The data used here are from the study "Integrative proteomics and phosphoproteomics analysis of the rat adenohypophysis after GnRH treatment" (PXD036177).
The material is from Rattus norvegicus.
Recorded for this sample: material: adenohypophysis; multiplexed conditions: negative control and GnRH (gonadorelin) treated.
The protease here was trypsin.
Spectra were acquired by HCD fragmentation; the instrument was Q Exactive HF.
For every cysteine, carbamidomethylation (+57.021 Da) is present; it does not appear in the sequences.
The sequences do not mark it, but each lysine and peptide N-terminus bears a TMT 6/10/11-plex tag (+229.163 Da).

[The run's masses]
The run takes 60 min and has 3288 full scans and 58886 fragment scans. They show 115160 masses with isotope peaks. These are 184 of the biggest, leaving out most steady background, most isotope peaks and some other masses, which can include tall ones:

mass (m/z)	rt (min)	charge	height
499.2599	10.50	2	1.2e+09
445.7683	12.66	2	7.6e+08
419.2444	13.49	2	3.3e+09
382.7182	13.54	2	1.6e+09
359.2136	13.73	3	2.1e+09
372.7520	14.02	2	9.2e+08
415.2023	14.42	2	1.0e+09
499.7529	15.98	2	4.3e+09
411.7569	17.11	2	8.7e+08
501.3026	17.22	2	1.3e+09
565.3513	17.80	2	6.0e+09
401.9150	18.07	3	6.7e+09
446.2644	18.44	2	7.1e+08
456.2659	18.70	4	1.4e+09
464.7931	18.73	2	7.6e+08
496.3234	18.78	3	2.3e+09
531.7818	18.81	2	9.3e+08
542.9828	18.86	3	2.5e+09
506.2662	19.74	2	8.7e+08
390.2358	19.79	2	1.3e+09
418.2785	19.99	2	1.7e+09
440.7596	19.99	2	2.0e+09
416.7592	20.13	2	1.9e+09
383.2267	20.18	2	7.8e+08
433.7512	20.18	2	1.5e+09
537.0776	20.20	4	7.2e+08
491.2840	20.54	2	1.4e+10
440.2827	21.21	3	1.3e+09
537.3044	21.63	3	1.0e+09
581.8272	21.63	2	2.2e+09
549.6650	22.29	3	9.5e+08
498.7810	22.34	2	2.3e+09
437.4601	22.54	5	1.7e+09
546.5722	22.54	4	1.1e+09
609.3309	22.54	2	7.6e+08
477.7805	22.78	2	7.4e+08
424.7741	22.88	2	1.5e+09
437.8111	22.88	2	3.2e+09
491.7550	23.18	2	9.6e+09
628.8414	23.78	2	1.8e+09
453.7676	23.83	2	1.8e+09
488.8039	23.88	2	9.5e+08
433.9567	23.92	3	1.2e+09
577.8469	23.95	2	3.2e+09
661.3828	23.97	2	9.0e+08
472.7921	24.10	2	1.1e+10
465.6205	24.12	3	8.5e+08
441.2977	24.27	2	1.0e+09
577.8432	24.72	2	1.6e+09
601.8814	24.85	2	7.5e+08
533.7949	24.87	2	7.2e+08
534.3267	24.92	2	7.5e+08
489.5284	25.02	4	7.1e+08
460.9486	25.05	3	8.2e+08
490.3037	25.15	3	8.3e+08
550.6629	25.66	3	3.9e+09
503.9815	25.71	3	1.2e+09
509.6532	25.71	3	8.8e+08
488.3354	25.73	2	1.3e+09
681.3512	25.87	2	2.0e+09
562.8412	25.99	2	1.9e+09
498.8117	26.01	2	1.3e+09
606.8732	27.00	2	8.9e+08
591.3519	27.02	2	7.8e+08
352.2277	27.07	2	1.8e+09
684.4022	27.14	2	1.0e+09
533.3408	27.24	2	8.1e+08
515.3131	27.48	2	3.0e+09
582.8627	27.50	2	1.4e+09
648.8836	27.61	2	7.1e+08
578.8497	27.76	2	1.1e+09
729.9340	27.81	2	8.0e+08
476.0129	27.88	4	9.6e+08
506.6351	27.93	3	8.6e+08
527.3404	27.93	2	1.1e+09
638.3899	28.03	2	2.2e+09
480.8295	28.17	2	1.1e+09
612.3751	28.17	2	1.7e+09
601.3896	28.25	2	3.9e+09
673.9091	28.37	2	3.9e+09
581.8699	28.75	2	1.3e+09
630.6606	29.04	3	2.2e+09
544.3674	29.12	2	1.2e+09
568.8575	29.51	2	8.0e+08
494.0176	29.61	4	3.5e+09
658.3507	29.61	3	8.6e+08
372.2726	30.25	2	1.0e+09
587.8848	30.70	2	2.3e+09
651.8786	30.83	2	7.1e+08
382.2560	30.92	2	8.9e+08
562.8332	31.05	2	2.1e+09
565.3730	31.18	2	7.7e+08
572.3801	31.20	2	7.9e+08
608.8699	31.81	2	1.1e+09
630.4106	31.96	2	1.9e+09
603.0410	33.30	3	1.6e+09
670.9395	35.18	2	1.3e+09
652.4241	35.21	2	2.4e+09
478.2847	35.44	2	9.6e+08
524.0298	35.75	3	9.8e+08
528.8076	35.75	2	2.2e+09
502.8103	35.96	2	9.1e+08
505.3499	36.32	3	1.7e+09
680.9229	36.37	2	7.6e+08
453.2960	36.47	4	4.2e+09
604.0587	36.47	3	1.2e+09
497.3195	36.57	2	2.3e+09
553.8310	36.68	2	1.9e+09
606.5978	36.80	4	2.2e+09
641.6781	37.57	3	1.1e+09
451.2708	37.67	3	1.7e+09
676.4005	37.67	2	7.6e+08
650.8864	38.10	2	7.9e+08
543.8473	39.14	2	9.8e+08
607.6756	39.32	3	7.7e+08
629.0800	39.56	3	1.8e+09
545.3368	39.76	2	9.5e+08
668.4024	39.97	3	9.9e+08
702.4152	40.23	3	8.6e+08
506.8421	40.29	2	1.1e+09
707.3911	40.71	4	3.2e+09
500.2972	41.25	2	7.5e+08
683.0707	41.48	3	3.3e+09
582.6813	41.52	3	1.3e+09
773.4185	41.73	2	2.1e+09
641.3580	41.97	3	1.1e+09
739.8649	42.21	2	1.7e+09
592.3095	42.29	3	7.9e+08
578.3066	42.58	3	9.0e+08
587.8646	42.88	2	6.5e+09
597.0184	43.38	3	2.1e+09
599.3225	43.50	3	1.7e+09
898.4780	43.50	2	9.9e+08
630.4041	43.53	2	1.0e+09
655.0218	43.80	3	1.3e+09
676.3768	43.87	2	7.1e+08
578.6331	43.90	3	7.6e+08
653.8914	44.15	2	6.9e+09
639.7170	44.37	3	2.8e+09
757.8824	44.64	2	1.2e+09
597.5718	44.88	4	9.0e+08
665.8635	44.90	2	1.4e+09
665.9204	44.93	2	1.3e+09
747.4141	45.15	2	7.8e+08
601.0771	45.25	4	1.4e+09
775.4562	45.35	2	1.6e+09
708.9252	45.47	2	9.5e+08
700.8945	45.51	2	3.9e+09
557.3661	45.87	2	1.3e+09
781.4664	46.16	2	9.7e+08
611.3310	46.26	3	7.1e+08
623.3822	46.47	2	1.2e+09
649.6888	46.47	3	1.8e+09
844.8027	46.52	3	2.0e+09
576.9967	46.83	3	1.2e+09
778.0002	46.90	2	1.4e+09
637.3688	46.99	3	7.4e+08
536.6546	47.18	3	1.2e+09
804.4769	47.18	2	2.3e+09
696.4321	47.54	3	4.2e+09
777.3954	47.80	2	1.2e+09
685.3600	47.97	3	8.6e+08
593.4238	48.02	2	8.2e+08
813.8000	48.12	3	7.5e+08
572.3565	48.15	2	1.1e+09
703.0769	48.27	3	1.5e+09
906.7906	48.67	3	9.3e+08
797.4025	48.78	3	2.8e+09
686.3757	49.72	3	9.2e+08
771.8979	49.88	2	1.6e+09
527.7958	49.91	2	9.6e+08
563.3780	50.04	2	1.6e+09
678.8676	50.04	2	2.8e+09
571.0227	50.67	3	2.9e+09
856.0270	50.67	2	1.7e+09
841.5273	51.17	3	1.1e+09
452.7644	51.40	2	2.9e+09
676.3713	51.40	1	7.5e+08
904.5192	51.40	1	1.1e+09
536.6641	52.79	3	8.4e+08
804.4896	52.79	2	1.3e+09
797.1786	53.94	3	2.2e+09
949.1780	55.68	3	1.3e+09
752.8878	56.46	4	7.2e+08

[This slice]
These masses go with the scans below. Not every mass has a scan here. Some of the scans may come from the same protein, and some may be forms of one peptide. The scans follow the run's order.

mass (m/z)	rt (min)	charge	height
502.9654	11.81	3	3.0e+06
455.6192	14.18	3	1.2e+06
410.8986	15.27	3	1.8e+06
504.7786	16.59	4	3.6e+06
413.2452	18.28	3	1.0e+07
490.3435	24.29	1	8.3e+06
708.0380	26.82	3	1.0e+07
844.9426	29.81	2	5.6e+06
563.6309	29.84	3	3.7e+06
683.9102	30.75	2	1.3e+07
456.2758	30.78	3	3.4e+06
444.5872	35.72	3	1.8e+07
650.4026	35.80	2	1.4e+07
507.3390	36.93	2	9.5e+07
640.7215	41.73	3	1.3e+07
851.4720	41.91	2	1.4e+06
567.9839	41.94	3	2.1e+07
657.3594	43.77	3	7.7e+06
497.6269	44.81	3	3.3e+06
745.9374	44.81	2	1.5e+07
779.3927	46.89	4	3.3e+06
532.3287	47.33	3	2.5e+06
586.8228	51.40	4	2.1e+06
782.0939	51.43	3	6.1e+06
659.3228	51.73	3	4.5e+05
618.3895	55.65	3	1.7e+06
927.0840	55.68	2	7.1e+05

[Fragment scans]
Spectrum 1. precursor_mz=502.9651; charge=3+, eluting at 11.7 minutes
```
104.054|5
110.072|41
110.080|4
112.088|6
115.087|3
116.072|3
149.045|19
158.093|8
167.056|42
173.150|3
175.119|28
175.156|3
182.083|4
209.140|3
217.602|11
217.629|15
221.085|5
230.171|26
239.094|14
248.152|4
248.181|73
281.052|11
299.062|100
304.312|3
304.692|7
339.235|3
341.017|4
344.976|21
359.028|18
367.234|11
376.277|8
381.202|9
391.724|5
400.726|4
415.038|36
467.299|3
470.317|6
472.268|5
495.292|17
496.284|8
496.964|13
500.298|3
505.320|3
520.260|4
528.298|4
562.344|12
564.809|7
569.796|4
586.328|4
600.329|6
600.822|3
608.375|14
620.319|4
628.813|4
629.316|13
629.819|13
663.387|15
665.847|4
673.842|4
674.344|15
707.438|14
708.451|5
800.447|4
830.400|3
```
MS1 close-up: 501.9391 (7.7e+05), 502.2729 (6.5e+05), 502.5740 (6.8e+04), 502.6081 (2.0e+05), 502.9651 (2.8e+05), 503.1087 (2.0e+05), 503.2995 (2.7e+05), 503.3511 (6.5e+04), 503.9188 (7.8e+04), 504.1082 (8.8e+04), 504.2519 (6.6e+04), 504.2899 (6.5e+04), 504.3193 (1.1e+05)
Suggested sequence: HQLVHTGEK
Est. probability: 45%
Alternatives: HQIVHTGEK (confidence 45%)
Source protein: Transcription factor YY2 (Yy1, Q8CHJ4)
Explained peaks, taking the likeliest candidate:
110.07 imm. H
230.17 whole tag
248.15 b2 2+
304.69 b3 2+
339.24 a1
367.23 b1
376.28 y1
391.72 y5-H2O 2+
400.73 y5 2+
467.30 a2
495.29 b2
496.96 precursor-H2O 3+
505.32 y2
562.34 y3
608.38 b3
663.39 y4
707.44 b4
800.45 y5

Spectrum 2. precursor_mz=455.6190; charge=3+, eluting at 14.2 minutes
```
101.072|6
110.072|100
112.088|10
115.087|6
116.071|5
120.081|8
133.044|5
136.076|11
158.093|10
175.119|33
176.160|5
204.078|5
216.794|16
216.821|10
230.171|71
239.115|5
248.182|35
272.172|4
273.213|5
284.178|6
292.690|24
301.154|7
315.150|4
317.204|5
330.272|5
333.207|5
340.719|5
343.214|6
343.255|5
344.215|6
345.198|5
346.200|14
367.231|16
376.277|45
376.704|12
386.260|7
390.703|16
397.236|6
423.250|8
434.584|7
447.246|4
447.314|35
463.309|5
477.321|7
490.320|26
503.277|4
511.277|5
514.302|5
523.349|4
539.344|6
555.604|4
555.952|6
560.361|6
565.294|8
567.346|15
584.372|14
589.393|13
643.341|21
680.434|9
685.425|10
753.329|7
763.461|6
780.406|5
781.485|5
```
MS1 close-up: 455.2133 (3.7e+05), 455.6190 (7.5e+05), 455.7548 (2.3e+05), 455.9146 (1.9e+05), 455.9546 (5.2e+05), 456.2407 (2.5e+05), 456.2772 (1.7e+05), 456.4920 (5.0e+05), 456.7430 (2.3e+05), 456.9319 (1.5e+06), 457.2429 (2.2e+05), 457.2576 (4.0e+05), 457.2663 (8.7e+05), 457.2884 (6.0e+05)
Suggested sequence: SHILTHAK
Est. probability: 99%
Source protein: Transcription factor YY2 (Yy1, Q8CHJ4)
Explained peaks:
110.07 imm. H
230.17 whole tag
284.18 b3 2+
292.69 y3 2+
317.20 b1
340.72 b4 2+
343.21 y4 2+
376.28 y1
447.31 y2
539.34 a3
567.35 b3
584.37 y3
680.43 b4
685.43 y4
763.46 b5-H2O
781.49 b5

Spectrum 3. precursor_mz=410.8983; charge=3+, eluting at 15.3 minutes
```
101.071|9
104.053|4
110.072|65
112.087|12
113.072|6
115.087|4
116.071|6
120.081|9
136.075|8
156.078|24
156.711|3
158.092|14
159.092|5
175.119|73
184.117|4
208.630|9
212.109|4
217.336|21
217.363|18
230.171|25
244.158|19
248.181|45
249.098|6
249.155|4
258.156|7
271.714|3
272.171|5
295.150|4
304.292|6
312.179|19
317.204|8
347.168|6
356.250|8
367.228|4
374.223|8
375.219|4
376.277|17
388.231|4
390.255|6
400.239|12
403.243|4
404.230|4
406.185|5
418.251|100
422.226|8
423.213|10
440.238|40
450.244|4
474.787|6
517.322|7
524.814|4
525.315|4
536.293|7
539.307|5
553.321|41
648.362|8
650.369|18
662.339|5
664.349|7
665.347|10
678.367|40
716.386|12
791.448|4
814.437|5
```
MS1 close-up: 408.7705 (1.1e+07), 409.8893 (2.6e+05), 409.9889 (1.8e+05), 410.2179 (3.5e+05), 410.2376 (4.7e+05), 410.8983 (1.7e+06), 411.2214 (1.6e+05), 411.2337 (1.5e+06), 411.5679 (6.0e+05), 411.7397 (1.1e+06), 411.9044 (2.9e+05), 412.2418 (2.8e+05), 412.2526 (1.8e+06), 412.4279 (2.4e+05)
Suggested sequence: STPYLQHR
Est. probability: 99%
Source protein: NCK interacting protein with SH3 domain (Nckipsd, D3ZWX4)
Explained peaks:
101.07 imm. Q
110.07 imm. H
112.09 imm. R-NH3
136.08 imm. Y
158.09 y1-NH3
175.12 y1
212.11 y3-NH3 2+
230.17 whole tag
295.15 y2-NH3
312.18 y2
317.20 b1
390.26 a2
400.24 b2-H2O
418.25 b2
422.23 y3-H2O
423.21 y3-NH3
440.24 y3
536.29 y4-NH3
553.32 y4
650.37 a4
678.37 b4
716.39 y5
791.45 b5

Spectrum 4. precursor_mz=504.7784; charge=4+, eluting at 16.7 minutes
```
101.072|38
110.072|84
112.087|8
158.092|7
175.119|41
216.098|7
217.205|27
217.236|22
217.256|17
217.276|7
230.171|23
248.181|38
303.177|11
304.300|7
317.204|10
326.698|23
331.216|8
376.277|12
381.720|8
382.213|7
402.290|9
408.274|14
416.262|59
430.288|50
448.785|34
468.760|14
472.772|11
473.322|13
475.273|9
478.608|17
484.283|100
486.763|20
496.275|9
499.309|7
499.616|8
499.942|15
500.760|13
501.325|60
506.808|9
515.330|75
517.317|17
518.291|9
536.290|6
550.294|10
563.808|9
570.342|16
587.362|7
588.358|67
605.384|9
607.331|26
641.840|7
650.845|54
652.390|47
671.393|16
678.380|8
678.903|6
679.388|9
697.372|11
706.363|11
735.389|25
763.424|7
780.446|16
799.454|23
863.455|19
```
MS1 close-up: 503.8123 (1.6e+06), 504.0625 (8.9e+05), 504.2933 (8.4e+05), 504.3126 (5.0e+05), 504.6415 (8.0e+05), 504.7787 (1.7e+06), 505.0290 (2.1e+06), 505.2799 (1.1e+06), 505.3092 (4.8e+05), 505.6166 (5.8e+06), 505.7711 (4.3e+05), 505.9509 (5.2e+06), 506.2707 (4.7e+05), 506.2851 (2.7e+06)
Suggested sequence: SLASQSSDDHLNKR
Est. probability: 99%
Source protein: Nuclear envelope pore membrane protein POM 121 (Pom121, P52591)
Explained peaks:
101.07 imm. Q
110.07 imm. H
112.09 imm. R-NH3
158.09 y1-NH3
175.12 y1
230.17 whole tag
317.20 b1
402.29 a2
430.29 b2
448.79 y5 2+
501.33 b3
563.81 y7 2+
570.34 b4-H2O
588.36 b4
607.33 y8 2+
641.84 y9-H2O 2+
650.85 y9 2+
706.36 y10-NH3 2+
Looks chimeric with: TVSAM[Oxidation]QHVLQR [z=3] - y2 303.18, y3 416.26, y4 515.33, b3 517.32, y5 652.39, b5 735.39, y6 780.45, b6 863.46

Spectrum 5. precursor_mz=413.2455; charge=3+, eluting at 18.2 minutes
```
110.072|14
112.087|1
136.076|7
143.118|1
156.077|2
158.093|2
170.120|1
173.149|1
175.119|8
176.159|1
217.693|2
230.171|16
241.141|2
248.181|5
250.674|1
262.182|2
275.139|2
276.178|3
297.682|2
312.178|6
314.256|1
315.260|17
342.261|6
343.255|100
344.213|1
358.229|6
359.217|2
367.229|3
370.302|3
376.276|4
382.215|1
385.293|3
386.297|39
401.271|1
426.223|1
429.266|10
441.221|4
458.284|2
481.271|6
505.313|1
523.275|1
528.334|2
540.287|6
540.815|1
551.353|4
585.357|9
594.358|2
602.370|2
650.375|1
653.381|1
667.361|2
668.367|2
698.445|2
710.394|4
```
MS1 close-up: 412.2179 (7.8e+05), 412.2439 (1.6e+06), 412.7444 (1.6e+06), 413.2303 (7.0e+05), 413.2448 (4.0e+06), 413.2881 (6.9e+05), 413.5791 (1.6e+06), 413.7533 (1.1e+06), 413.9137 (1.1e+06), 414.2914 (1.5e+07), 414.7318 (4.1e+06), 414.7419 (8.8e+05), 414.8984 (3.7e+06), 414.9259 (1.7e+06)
Suggested sequence: QAVGLVEHR
Est. probability: 99%
Source protein: URI1, prefoldin-like chaperone (Uri1, A0ABK0M3M5)
Explained peaks:
110.07 imm. H
112.09 imm. R-NH3
158.09 y1-NH3
175.12 y1
230.17 whole tag
312.18 y2
358.23 b1
401.27 a2
429.27 b2
441.22 y3
528.33 b3
540.29 y4
585.36 b4
698.45 b5
710.39 y6

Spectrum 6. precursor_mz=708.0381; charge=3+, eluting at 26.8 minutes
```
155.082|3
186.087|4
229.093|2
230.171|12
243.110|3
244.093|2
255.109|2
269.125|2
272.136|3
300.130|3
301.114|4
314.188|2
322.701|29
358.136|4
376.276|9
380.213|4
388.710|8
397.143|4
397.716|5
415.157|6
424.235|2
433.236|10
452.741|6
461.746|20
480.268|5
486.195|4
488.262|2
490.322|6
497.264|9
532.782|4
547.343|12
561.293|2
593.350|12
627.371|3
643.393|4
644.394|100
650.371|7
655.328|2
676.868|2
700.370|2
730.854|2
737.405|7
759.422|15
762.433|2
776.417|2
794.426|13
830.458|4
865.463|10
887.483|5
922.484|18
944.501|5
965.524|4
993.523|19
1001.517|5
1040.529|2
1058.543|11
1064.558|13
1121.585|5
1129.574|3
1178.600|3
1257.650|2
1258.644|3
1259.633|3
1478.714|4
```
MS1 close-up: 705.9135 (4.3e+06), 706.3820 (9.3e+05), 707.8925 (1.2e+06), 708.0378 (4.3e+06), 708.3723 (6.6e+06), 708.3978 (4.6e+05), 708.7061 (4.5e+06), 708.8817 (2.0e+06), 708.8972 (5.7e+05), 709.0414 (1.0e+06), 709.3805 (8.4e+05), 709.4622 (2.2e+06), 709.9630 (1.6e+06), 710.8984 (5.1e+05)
Suggested sequence: SYLGSGAGAAGGGGADPGNK
Est. probability: 99%
Source protein: Transcription factor YY2 (Yy1, Q8CHJ4)
Explained peaks:
155.08 internal PG
186.09 internal GAG
229.09 internal GGGG
230.17 whole tag
243.11 internal AGGG
244.09 internal GAD
269.13 internal PGN
301.11 internal GGAD
314.19 y4-NH3 2+
322.70 y4 2+
376.28 y1
380.21 y5 2+
480.27 b2
490.32 y2
547.34 y3
593.35 b3
627.37 y4-NH3
644.39 y4
650.37 b4
737.41 b5
759.42 y5
776.42 b6-H2O
794.43 b6
830.46 y6
865.46 b7
887.48 y7
922.48 b8
944.50 y8
965.52 a9
993.52 b9
1001.52 y9
1040.53 y10-H2O
1058.54 y10
1064.56 b10
1121.59 b11
1129.57 y11
1178.60 b12
1257.65 y13
1258.64 y13 13C
1478.71 b16

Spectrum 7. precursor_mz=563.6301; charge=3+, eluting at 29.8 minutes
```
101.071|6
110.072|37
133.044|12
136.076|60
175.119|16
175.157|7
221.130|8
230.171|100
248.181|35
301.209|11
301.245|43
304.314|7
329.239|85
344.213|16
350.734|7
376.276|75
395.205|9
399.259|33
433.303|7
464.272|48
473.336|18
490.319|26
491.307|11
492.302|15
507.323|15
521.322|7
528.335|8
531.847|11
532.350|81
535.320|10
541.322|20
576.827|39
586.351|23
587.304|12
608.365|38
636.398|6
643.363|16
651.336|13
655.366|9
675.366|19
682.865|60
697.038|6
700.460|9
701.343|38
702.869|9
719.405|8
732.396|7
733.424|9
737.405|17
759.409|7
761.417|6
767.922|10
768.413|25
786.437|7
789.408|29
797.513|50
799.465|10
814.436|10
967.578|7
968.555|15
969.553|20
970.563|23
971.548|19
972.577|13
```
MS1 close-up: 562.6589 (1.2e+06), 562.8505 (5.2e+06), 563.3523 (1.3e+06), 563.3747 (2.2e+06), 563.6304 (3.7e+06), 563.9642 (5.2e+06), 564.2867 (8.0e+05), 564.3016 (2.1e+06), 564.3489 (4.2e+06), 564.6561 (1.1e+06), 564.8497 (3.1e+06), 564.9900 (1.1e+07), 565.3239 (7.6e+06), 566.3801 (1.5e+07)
Suggested sequence: AYPNNYETMK
Est. probability: 99%
Source protein: RNA polymerase-associated protein CTR9 homolog (Ctr9, G3V897)
Explained peaks:
136.08 imm. Y
230.17 whole tag
301.21 b1
376.28 y1
464.27 b2
507.32 y2
608.37 y3
675.37 b4
719.41 y4-H2O
737.41 y4
761.42 a5
789.41 b5

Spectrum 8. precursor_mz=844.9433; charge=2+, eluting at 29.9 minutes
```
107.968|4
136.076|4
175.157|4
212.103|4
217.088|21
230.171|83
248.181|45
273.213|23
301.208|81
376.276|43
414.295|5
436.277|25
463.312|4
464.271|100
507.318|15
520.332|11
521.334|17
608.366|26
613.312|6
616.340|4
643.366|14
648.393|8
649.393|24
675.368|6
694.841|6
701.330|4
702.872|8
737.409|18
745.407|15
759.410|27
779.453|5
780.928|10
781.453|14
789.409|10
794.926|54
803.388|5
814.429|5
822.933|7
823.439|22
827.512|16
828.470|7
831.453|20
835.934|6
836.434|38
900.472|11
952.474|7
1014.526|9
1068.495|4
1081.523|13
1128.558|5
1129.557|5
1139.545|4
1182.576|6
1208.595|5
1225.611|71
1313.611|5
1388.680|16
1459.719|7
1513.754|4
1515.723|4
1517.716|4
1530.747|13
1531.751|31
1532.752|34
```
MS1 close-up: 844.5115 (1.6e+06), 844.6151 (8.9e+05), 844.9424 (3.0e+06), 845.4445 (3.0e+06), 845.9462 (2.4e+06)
Same neutral mass as scan 7, in a different charge state and at about the same time. Recurring here: that scan's b1, b2, b4, b5, y1, y2, y3 and y4.
Suggested sequence: AYPNNYETMK
Est. probability: 99%
Source protein: RNA polymerase-associated protein CTR9 homolog (Ctr9, G3V897)
Explained peaks:
136.08 imm. Y
212.10 internal PN
230.17 whole tag
273.21 a1
301.21 b1
376.28 y1
436.28 a2
464.27 b2
507.32 y2
608.37 y3
613.31 y8 2+
675.37 b4
694.84 y9 2+
737.41 y4
789.41 b5
835.93 precursor-H2O 2+
836.43 precursor-NH3 2+
900.47 y5
952.47 b6
1014.53 y6
1081.52 b7
1128.56 y7
1129.56 y7 13C
1182.58 b8
1208.60 y8-NH3
1225.61 y8
1313.61 b9
1388.68 y9

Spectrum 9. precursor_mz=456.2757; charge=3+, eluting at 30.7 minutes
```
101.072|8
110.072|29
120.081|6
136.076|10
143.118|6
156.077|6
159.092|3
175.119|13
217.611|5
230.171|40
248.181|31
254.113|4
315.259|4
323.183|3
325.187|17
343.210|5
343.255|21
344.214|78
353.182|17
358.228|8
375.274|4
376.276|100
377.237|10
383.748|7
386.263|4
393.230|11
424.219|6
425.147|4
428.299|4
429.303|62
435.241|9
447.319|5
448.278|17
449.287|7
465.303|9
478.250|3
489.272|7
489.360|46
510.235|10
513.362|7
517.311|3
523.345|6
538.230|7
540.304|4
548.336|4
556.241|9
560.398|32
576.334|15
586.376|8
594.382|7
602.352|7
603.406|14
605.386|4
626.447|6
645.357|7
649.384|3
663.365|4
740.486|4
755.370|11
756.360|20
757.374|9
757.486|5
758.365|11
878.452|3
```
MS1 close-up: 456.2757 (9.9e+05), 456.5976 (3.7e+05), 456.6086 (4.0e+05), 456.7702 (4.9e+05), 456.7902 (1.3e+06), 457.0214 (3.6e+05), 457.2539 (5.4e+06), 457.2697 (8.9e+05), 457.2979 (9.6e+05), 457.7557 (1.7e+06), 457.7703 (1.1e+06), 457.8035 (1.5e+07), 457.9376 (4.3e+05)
Suggested sequence: FAQSTNLK
Est. probability: 99%
Source protein: Transcription factor YY2 (Yy1, Q8CHJ4)
Explained peaks:
101.07 imm. Q
120.08 imm. F
230.17 whole tag
344.21 y4-NH3 2+
376.28 y1
377.24 b1
448.28 b2
489.36 y2
548.34 a3
576.33 b3
586.38 y3-NH3
603.41 y3
645.36 b4-H2O
663.37 b4
878.45 b6

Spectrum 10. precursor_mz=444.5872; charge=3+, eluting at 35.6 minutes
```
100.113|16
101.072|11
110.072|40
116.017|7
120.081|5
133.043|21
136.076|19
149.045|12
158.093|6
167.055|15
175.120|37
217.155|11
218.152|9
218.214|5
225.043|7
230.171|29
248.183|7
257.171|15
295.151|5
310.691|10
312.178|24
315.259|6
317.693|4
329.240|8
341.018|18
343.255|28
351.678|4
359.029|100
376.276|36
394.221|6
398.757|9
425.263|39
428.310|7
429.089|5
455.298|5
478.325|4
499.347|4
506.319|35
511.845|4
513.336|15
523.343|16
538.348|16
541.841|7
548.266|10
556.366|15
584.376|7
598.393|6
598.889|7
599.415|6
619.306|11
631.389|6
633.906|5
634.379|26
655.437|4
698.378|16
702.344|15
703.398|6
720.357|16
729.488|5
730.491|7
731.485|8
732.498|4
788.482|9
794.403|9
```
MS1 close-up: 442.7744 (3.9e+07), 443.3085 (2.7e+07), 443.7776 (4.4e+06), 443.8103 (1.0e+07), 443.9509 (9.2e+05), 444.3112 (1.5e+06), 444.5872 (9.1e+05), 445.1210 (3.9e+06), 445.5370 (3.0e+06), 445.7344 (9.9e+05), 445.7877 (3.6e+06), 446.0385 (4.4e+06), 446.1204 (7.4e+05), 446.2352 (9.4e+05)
Suggested sequence: LYQCLLHR
Est. probability: 99%
Source protein: X-ray repair cross complementing 5 (Xrcc5, A0ABK0LB79)
Explained peaks:
101.07 imm. Q
110.07 imm. H
133.04 imm. C(cam)
136.08 imm. Y
158.09 y1-NH3
175.12 y1
230.17 whole tag
295.15 y2-NH3
312.18 y2
315.26 a1
343.26 b1
425.26 y3
478.33 a2
506.32 b2
538.35 y4
634.38 b3
698.38 y5
794.40 b4

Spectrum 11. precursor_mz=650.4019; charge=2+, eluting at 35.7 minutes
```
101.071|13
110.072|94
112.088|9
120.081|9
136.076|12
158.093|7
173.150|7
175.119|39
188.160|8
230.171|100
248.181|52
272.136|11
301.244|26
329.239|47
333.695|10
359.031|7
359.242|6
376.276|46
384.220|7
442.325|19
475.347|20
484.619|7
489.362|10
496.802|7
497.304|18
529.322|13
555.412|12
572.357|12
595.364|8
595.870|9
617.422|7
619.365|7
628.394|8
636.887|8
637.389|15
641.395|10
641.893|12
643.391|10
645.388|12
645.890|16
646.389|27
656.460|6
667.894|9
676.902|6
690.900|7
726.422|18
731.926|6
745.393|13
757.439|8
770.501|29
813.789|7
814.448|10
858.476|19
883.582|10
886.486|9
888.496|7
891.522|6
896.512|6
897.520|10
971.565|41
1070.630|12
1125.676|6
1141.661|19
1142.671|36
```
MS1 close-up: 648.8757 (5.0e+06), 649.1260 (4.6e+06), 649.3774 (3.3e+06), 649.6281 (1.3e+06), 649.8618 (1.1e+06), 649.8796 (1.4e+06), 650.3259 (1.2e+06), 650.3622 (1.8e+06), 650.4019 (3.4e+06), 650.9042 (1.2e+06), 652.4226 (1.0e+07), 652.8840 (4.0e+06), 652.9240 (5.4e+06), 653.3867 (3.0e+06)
Suggested sequence: VILTNIQNR
Est. probability: 99%
Source protein: Tetratricopeptide repeat protein 7B (Ttc7b, A0A8I6A7F1)
Explained peaks:
101.07 imm. Q
112.09 imm. R-NH3
158.09 y1-NH3
175.12 y1
230.17 whole tag
272.14 y2-NH3
301.24 a1
329.24 b1
442.33 b2
555.41 b3
641.40 precursor-H2O 2+
641.89 precursor-NH3 2+
656.46 b4
745.39 y6
770.50 b5
858.48 y7
883.58 b6
971.57 y8
1125.68 b8

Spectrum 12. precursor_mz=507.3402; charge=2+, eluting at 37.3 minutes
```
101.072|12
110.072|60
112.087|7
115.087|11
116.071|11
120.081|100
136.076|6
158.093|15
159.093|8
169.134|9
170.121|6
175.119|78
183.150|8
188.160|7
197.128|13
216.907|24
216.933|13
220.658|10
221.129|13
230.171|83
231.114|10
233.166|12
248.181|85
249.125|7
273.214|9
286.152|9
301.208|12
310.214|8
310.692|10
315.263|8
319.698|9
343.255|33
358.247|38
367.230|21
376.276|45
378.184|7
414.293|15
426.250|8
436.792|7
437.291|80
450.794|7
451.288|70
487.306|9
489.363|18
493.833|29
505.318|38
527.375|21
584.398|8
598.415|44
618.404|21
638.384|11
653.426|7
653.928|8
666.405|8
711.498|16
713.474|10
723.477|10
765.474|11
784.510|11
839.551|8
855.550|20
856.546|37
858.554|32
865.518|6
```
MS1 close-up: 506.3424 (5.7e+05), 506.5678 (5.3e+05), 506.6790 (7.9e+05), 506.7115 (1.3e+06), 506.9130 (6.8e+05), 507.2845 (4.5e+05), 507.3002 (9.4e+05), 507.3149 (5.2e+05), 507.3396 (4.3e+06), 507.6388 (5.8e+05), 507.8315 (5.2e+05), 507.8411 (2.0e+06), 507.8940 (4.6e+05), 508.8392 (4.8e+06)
Suggested sequence: ALLALQR
Est. probability: 98%
Source protein: Tetratricopeptide repeat protein 7B (Ttc7b, A0A8I6A7F1)
Explained peaks:
101.07 imm. Q
112.09 imm. R-NH3
158.09 y1-NH3
175.12 y1
230.17 whole tag
273.21 a1
286.15 y2-NH3
301.21 b1
414.29 b2
527.38 b3
598.42 b4
711.50 b5
713.47 y6
839.55 b6

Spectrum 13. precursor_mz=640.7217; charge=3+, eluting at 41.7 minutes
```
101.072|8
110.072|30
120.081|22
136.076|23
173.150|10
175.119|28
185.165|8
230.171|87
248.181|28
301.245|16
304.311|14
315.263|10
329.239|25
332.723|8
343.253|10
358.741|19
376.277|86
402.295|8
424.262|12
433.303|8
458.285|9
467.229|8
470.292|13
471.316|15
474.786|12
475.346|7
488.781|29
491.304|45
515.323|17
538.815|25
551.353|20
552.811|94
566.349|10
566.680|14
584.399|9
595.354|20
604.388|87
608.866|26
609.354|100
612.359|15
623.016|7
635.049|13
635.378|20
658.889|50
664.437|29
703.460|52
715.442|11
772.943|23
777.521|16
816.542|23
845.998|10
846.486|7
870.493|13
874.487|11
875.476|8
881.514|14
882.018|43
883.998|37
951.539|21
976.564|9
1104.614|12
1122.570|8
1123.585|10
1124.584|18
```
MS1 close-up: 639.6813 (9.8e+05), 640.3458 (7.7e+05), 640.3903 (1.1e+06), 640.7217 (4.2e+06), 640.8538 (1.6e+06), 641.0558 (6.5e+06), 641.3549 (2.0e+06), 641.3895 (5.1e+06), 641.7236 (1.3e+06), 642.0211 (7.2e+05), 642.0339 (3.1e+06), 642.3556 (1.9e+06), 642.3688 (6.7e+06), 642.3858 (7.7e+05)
Suggested sequence: KEMEQLVLDK
Est. probability: 99%
Source protein: Synapse-associated protein 1 (Syap1, A6K2N4)
Explained peaks:
101.07 imm. Q
230.17 whole tag
358.74 b2 2+
376.28 y1
424.26 b3 2+
488.78 b4 2+
491.30 y2
552.81 b5 2+
604.39 y3
609.35 b6 2+
635.05 precursor-NH3 3+
635.38 precursor-NH3 3+ 13C
658.89 b7 2+
703.46 y4
772.94 b9 2+
816.54 y5
976.56 b4
1104.61 b5

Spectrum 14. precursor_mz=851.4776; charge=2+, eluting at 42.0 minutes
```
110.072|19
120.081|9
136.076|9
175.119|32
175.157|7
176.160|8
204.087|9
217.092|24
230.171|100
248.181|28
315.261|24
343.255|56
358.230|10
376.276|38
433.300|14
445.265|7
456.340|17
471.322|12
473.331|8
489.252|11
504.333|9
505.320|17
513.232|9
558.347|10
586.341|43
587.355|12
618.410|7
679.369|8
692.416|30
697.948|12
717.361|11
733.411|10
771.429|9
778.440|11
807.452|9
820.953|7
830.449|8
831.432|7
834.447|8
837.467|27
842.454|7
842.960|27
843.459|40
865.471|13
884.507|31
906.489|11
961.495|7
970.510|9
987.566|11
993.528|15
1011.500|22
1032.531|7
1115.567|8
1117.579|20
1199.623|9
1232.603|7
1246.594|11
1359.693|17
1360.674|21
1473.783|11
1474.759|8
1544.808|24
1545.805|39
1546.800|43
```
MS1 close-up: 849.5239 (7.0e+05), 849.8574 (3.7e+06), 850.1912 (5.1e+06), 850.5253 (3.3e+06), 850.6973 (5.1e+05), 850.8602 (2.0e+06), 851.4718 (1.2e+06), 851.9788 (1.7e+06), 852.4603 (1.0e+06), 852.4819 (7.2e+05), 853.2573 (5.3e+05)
Suggested sequence: IIMYDQNHLLGR
Est. probability: 90%
Source protein: RNA polymerase-associated protein CTR9 homolog (Ctr9, G3V897)
Explained peaks:
110.07 imm. H
136.08 imm. Y
175.12 y1
230.17 whole tag
315.26 a1
343.26 b1
456.34 b2
679.37 b9 2+
837.47 y7
842.45 precursor-H2O 2+
842.96 precursor-NH3 2+
843.46 precursor-NH3 2+ 13C
865.47 b5
993.53 b6
1115.57 y9
1246.59 y10
1359.69 y11
Looks chimeric with: LQDFYDSTAGK [z=2] - y1 376.28, y2 433.30, y3 504.33, b3 586.34, y5 692.42, b4 733.41, y7 970.51, b6 1011.50, y8 1117.58, y9 1232.60

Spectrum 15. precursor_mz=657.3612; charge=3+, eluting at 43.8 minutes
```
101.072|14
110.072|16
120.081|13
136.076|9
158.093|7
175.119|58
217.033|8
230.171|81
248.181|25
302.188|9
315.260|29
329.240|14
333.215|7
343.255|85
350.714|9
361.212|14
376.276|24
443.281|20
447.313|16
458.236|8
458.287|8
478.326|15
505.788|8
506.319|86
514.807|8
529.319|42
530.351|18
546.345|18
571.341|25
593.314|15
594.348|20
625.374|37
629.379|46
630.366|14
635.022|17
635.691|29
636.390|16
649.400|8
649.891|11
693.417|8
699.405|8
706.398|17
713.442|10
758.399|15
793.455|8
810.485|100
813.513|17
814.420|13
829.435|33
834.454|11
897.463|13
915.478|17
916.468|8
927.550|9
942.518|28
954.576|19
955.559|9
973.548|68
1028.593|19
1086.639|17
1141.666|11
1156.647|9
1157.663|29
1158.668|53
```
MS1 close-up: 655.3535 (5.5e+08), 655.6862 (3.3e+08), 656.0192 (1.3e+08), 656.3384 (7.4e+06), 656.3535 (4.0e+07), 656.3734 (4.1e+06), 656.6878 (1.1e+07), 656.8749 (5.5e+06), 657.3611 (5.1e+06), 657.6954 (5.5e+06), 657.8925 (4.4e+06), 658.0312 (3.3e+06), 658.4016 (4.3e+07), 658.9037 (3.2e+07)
Suggested sequence: SEFLQESNLVM[Oxidation]AK
Est. probability: 90%
Source protein: Tetratricopeptide repeat protein 7B (Ttc7b, A0A8I6A7F1)
Explained peaks:
101.07 imm. Q
120.08 imm. F
230.17 whole tag
376.28 y1
447.31 y2
530.35 y3-CH4SO
593.31 b3
594.35 y3
693.42 y4
706.40 b4
834.45 b5

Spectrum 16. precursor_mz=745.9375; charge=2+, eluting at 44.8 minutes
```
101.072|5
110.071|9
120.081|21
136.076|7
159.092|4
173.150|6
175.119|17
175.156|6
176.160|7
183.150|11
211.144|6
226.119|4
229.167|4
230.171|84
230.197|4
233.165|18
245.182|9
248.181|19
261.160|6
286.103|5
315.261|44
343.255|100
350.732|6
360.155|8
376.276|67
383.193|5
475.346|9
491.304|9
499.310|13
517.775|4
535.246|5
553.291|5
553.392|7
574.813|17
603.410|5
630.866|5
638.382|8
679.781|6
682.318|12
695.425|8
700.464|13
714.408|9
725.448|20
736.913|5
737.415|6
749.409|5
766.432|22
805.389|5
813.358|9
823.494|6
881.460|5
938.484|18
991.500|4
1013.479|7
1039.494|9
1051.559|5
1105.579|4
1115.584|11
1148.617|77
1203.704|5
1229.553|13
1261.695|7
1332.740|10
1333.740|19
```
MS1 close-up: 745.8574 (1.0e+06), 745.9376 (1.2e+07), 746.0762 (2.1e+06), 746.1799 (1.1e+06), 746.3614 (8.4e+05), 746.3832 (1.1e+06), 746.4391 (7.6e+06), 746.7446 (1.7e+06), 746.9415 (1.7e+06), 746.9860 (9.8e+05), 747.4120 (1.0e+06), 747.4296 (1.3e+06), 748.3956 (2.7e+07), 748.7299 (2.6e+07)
Suggested sequence: LPIGDQFDK
Est. probability: 99%
Source protein: NADH dehydrogenase [ubiquinone] 1 alpha subcomplex assembly factor 4 (Ndufaf4, Q9NQR8)
Explained peaks:
101.07 imm. Q
120.08 imm. F
183.15 internal PI-CO
211.14 internal PI
230.17 whole tag
315.26 a1
343.26 b1
376.28 y1
383.19 internal PIGD
491.30 y2
517.78 y7-NH3 2+
553.39 b3
574.81 y8 2+
725.45 b5
749.41 y4-NH3
766.43 y4
881.46 y5
938.48 y6
1051.56 y7
1148.62 y8

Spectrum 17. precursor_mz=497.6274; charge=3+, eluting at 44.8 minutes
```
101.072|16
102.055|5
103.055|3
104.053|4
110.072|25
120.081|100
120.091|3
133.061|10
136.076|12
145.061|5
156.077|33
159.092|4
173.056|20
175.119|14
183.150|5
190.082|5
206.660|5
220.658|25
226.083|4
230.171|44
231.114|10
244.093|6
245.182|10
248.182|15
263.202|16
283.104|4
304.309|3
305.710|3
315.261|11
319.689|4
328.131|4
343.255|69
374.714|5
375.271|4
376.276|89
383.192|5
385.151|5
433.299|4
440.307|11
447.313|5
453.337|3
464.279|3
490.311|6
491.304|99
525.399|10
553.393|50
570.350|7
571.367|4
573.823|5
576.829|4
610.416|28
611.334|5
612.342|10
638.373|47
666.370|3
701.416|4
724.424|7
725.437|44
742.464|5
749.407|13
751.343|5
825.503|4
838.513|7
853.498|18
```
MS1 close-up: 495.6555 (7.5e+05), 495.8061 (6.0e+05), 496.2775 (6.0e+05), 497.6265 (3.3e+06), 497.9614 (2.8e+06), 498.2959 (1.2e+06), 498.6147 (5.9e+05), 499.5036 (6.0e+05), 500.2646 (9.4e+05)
Same neutral mass as scan 16, in a different charge state and at about the same time. Recurring here: scan 16's b1, b3, b5, y1 and y2.
Suggested sequence: LPIGDQFDK
Est. probability: 99%
Source protein: NADH dehydrogenase [ubiquinone] 1 alpha subcomplex assembly factor 4 (Ndufaf4, Q9NQR8)
Explained peaks:
101.07 imm. Q
120.08 imm. F
145.06 internal GD-CO
173.06 internal GD
230.17 whole tag
244.09 internal DQ
315.26 a1
319.69 y3 2+
343.26 b1
374.71 y4-H2O 2+
376.28 y1
383.19 internal PIGD
440.31 b2
491.30 y2
525.40 a3
553.39 b3
610.42 b4
638.37 y3
725.44 b5
749.41 y4-NH3
825.50 a6
853.50 b6

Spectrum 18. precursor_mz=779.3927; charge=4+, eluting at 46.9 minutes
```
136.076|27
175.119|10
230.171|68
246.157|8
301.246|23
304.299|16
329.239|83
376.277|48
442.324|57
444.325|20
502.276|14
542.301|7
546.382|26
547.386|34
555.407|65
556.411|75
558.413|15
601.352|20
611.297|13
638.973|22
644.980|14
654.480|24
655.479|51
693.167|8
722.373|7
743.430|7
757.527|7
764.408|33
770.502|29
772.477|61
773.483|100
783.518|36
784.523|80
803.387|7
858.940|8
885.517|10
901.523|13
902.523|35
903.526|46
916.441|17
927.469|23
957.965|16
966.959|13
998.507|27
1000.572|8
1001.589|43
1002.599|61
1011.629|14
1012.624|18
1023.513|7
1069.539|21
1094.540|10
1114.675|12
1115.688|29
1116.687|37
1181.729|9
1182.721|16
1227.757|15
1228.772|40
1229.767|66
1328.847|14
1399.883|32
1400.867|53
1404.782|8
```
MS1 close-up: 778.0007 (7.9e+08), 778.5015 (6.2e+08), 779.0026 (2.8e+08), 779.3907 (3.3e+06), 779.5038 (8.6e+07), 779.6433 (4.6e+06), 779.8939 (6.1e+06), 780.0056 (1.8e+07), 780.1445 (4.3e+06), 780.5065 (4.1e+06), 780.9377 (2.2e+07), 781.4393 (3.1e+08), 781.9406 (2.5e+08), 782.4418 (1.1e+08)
Suggested sequence: DHEKDQMTCLDTLAAYYVQQAR
Est. probability: 99%
Source protein: RNA polymerase-associated protein CTR9 homolog (Ctr9, G3V897)
Explained peaks:
136.08 imm. Y
175.12 y1
230.17 whole tag
246.16 y2
502.28 y4
542.30 b5 2+
601.35 y5
611.30 b3
644.98 b12 3+
722.37 b8 2+
764.41 y6
858.94 b10 2+
916.44 b11 2+
927.47 y7
957.97 b12-H2O 2+
966.96 b12 2+
998.51 y8
1023.51 b13 2+
1069.54 y9
1094.54 b15 2+
Looks chimeric with: VLIVEPEGIK [z=2] - y1 376.28, b2 442.32, y3 546.38, b3 555.41, b4 654.48, y5 772.48, b5 783.52, y6 901.52

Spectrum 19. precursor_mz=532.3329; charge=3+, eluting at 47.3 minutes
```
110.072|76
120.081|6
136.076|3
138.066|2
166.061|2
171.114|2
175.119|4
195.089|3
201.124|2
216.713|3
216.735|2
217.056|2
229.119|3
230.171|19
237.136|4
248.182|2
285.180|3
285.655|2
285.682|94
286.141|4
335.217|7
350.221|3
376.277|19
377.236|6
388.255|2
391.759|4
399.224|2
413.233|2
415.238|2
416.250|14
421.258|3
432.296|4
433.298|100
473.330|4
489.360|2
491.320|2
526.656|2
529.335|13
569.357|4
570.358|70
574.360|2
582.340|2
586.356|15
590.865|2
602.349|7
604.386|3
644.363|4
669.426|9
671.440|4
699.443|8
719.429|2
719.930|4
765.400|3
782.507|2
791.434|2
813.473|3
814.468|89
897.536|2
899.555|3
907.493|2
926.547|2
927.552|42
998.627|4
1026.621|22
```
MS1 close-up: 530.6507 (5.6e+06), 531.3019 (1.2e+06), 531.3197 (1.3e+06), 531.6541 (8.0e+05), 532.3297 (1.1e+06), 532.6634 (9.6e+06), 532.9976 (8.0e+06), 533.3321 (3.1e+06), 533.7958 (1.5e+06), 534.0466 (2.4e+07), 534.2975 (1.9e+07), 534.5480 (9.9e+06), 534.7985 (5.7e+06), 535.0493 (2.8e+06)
Suggested sequence: QAVGLVEHRK
Est. probability: 80%
Source protein: URI1, prefoldin-like chaperone (Uri1, A0ABK0M3M5), if the peptide is right
Explained peaks:
110.07 imm. H
335.22 y3 2+
376.28 y1
526.66 precursor-NH3 3+
669.43 y3
897.54 y5
926.55 b7

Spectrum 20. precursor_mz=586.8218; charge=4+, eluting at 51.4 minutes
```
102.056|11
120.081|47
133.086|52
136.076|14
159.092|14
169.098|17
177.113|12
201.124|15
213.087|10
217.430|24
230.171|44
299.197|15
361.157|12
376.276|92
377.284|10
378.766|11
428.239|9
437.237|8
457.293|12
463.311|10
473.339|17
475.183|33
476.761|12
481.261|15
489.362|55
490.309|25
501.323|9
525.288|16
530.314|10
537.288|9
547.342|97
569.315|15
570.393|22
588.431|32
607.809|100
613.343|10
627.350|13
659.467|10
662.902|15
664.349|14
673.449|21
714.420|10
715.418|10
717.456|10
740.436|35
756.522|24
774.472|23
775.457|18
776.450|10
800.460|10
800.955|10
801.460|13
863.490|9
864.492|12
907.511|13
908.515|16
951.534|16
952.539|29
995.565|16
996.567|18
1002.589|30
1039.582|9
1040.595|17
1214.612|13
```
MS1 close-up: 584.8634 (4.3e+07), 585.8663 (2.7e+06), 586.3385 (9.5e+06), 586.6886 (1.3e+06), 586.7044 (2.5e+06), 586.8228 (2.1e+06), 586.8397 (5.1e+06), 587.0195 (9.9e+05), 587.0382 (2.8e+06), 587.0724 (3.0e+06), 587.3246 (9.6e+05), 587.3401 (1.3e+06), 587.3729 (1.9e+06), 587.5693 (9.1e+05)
Suggested sequence: HLM[Oxidation]LPDFDLLEDIGNK
Est. probability: 99%
Source protein: X-ray repair cross complementing 5 (Xrcc5, A0ABK0LB79)
Explained peaks:
102.06 imm. E
120.08 imm. F
230.17 whole tag
376.28 y1
475.18 internal PDFD
476.76 b6 2+
530.31 y3-NH3
547.34 y3
607.81 b8 2+
627.35 b3
664.35 b9 2+
740.44 b4
775.46 y5
1214.61 b8
Looks chimeric with: GAVLFGLDPAVIK [z=3] - y2 489.36, y3 588.43, y4 659.47, b5 717.46, y5 756.52, b6 774.47, b8 1002.59

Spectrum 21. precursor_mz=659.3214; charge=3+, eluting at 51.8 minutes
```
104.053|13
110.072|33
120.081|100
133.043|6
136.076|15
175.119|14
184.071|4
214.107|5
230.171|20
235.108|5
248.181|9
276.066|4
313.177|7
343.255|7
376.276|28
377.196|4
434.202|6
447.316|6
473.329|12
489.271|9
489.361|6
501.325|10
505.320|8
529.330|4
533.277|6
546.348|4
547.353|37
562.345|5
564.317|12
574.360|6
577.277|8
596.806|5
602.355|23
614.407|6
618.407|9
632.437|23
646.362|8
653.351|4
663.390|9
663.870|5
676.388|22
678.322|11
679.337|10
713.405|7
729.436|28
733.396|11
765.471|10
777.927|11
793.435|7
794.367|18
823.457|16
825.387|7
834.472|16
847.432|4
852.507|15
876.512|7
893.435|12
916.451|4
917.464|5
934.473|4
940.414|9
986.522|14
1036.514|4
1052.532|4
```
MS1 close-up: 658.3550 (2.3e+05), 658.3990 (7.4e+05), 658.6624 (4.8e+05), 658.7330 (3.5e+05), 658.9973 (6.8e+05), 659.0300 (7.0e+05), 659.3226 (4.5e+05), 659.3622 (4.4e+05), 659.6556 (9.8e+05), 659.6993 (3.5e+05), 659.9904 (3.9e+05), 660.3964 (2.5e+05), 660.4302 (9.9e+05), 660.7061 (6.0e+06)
Suggested sequence: SLALDFCDFTAEMAR
Est. probability: 99%
Source protein: F-box protein 33 (Fbxo33, A0A8I6ADZ5)
Explained peaks:
104.05 imm. M
120.08 imm. F
133.04 imm. C(cam)
175.12 y1
230.17 whole tag
377.20 y3
473.33 a3
501.33 b3
577.28 y5
614.41 b4
678.32 y6
729.44 b5
825.39 y7
876.51 b6
940.41 y8

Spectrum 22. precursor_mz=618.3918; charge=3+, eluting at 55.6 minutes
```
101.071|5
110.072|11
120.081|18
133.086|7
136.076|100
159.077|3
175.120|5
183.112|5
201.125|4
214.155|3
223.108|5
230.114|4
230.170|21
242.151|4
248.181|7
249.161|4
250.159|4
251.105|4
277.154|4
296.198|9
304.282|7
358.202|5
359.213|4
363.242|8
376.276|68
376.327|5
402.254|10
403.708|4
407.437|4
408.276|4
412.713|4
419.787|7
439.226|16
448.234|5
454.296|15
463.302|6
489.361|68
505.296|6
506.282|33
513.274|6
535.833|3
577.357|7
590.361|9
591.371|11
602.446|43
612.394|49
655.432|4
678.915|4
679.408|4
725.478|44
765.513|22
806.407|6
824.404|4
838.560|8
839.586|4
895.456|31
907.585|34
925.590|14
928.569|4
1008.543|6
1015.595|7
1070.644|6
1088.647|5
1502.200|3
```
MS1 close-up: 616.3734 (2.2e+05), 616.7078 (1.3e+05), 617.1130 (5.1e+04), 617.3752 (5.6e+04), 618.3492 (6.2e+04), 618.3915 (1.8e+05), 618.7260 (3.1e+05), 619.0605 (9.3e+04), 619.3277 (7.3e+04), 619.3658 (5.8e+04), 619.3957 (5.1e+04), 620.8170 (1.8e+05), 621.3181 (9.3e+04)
Suggested sequence: TAPLLLSYYLIK
Est. probability: 99%
Source protein: Nucleoporin 160 (Nup160, D3ZBL6)
Explained peaks:
136.08 imm. Y
183.11 internal LS-H2O
201.13 internal LS
223.11 internal SY-CO
230.17 whole tag
249.16 internal YL-CO
251.11 internal SY
277.15 internal YL
376.28 y1
402.25 b2
489.36 y2
602.45 y3
612.39 b4
725.48 b5
765.51 y4
838.56 b6
907.59 b7-H2O
925.59 b7
928.57 y5
1015.60 y6
1070.64 b8-H2O
1088.65 b8

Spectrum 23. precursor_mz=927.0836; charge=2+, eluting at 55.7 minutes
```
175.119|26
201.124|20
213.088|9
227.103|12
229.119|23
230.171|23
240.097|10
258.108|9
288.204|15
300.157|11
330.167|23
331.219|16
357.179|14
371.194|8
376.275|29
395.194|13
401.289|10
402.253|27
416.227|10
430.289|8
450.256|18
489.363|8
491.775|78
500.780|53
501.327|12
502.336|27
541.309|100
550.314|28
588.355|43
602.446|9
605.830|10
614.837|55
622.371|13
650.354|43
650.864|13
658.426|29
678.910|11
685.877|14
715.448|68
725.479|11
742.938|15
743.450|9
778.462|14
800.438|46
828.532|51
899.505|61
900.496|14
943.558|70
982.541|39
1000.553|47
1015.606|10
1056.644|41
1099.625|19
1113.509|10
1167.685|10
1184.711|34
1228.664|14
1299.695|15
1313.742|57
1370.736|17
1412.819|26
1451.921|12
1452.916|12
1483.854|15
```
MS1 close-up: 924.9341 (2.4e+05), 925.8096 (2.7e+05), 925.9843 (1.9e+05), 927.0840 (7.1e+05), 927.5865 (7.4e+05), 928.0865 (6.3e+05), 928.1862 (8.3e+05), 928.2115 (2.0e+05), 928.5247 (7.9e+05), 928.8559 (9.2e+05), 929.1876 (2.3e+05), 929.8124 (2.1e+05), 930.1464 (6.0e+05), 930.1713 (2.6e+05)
The same neutral mass as scan 22, in a different charge state and at about the same time. Shared peaks include that scan's b2, b5, y1, y2, y3 and y6.
Suggested sequence: TAPLLLSYYLIK
Est. probability: 90%
Source protein: Nucleoporin 160 (Nup160, D3ZBL6)
Explained peaks:
230.17 whole tag
331.22 b1
376.28 y1
402.25 b2
489.36 y2
602.45 y3
725.48 b5
1015.61 y6
1451.92 y10
1452.92 y10 13C

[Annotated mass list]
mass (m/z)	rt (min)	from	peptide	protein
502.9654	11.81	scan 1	HQLVHTGEK (I or L uncertain)	Yy1
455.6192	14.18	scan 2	SHILTHAK	Yy1
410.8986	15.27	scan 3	STPYLQHR	Nckipsd
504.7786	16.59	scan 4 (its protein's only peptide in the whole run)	SLASQSSDDHLNKR	Pom121 (rests on one peptide)
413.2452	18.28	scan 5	QAVGLVEHR	Uri1
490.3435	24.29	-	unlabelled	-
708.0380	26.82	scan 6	SYLGSGAGAAGGGGADPGNK	Yy1
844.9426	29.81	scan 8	AYPNNYETMK	Ctr9
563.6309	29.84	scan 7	AYPNNYETMK	Ctr9
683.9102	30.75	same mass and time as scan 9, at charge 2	FAQSTNLK	Yy1
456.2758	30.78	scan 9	FAQSTNLK	Yy1
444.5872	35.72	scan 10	LYQCLLHR	Xrcc5
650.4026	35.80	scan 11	VILTNIQNR	Ttc7b
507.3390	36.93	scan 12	ALLALQR	Ttc7b
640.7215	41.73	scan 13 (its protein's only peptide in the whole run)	KEMEQLVLDK	Syap1 (rests on one peptide)
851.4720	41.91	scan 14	IIMYDQNHLLGR	Ctr9
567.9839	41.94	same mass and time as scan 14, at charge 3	IIMYDQNHLLGR	Ctr9
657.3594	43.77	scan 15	SEFLQESNLVM[Oxidation]AK	Ttc7b
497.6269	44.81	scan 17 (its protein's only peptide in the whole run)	LPIGDQFDK	Ndufaf4 (rests on one peptide)
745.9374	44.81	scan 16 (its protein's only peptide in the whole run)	LPIGDQFDK	Ndufaf4 (rests on one peptide)
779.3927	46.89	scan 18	DHEKDQMTCLDTLAAYYVQQAR	Ctr9
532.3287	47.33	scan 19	QAVGLVEHRK (uncertain)	Uri1, if the peptide is right
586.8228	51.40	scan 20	HLM[Oxidation]LPDFDLLEDIGNK	Xrcc5
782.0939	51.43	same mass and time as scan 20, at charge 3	HLM[Oxidation]LPDFDLLEDIGNK	Xrcc5
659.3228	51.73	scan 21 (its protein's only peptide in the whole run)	SLALDFCDFTAEMAR	Fbxo33 (rests on one peptide)
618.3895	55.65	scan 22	TAPLLLSYYLIK	Nup160
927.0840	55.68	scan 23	TAPLLLSYYLIK	Nup160

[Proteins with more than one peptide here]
- Scans 1, 2, 6 and 9: 4 peptides of Transcription factor YY2 (Yy1, Q8CHJ4). These scans cover residues 181-200, 340-348 and 391-406 of its 411 residues.
- Scans 7, 8, 14 and 18: 3 peptides of RNA polymerase-associated protein CTR9 homolog (Ctr9, G3V897). These scans cover residues 77-98, 123-134 and 370-379 of its 1173 residues.
- Scans 10 and 20: 2 peptides of X-ray repair cross complementing 5 (Xrcc5, A0ABK0LB79). These scans cover residues 226-241 and 634-641 of its 876 residues.
- Scans 11, 12 and 15: 3 peptides of Tetratricopeptide repeat protein 7B (Ttc7b, A0A8I6A7F1). These scans cover residues 93-105, 193-201 and 500-506 of its 914 residues.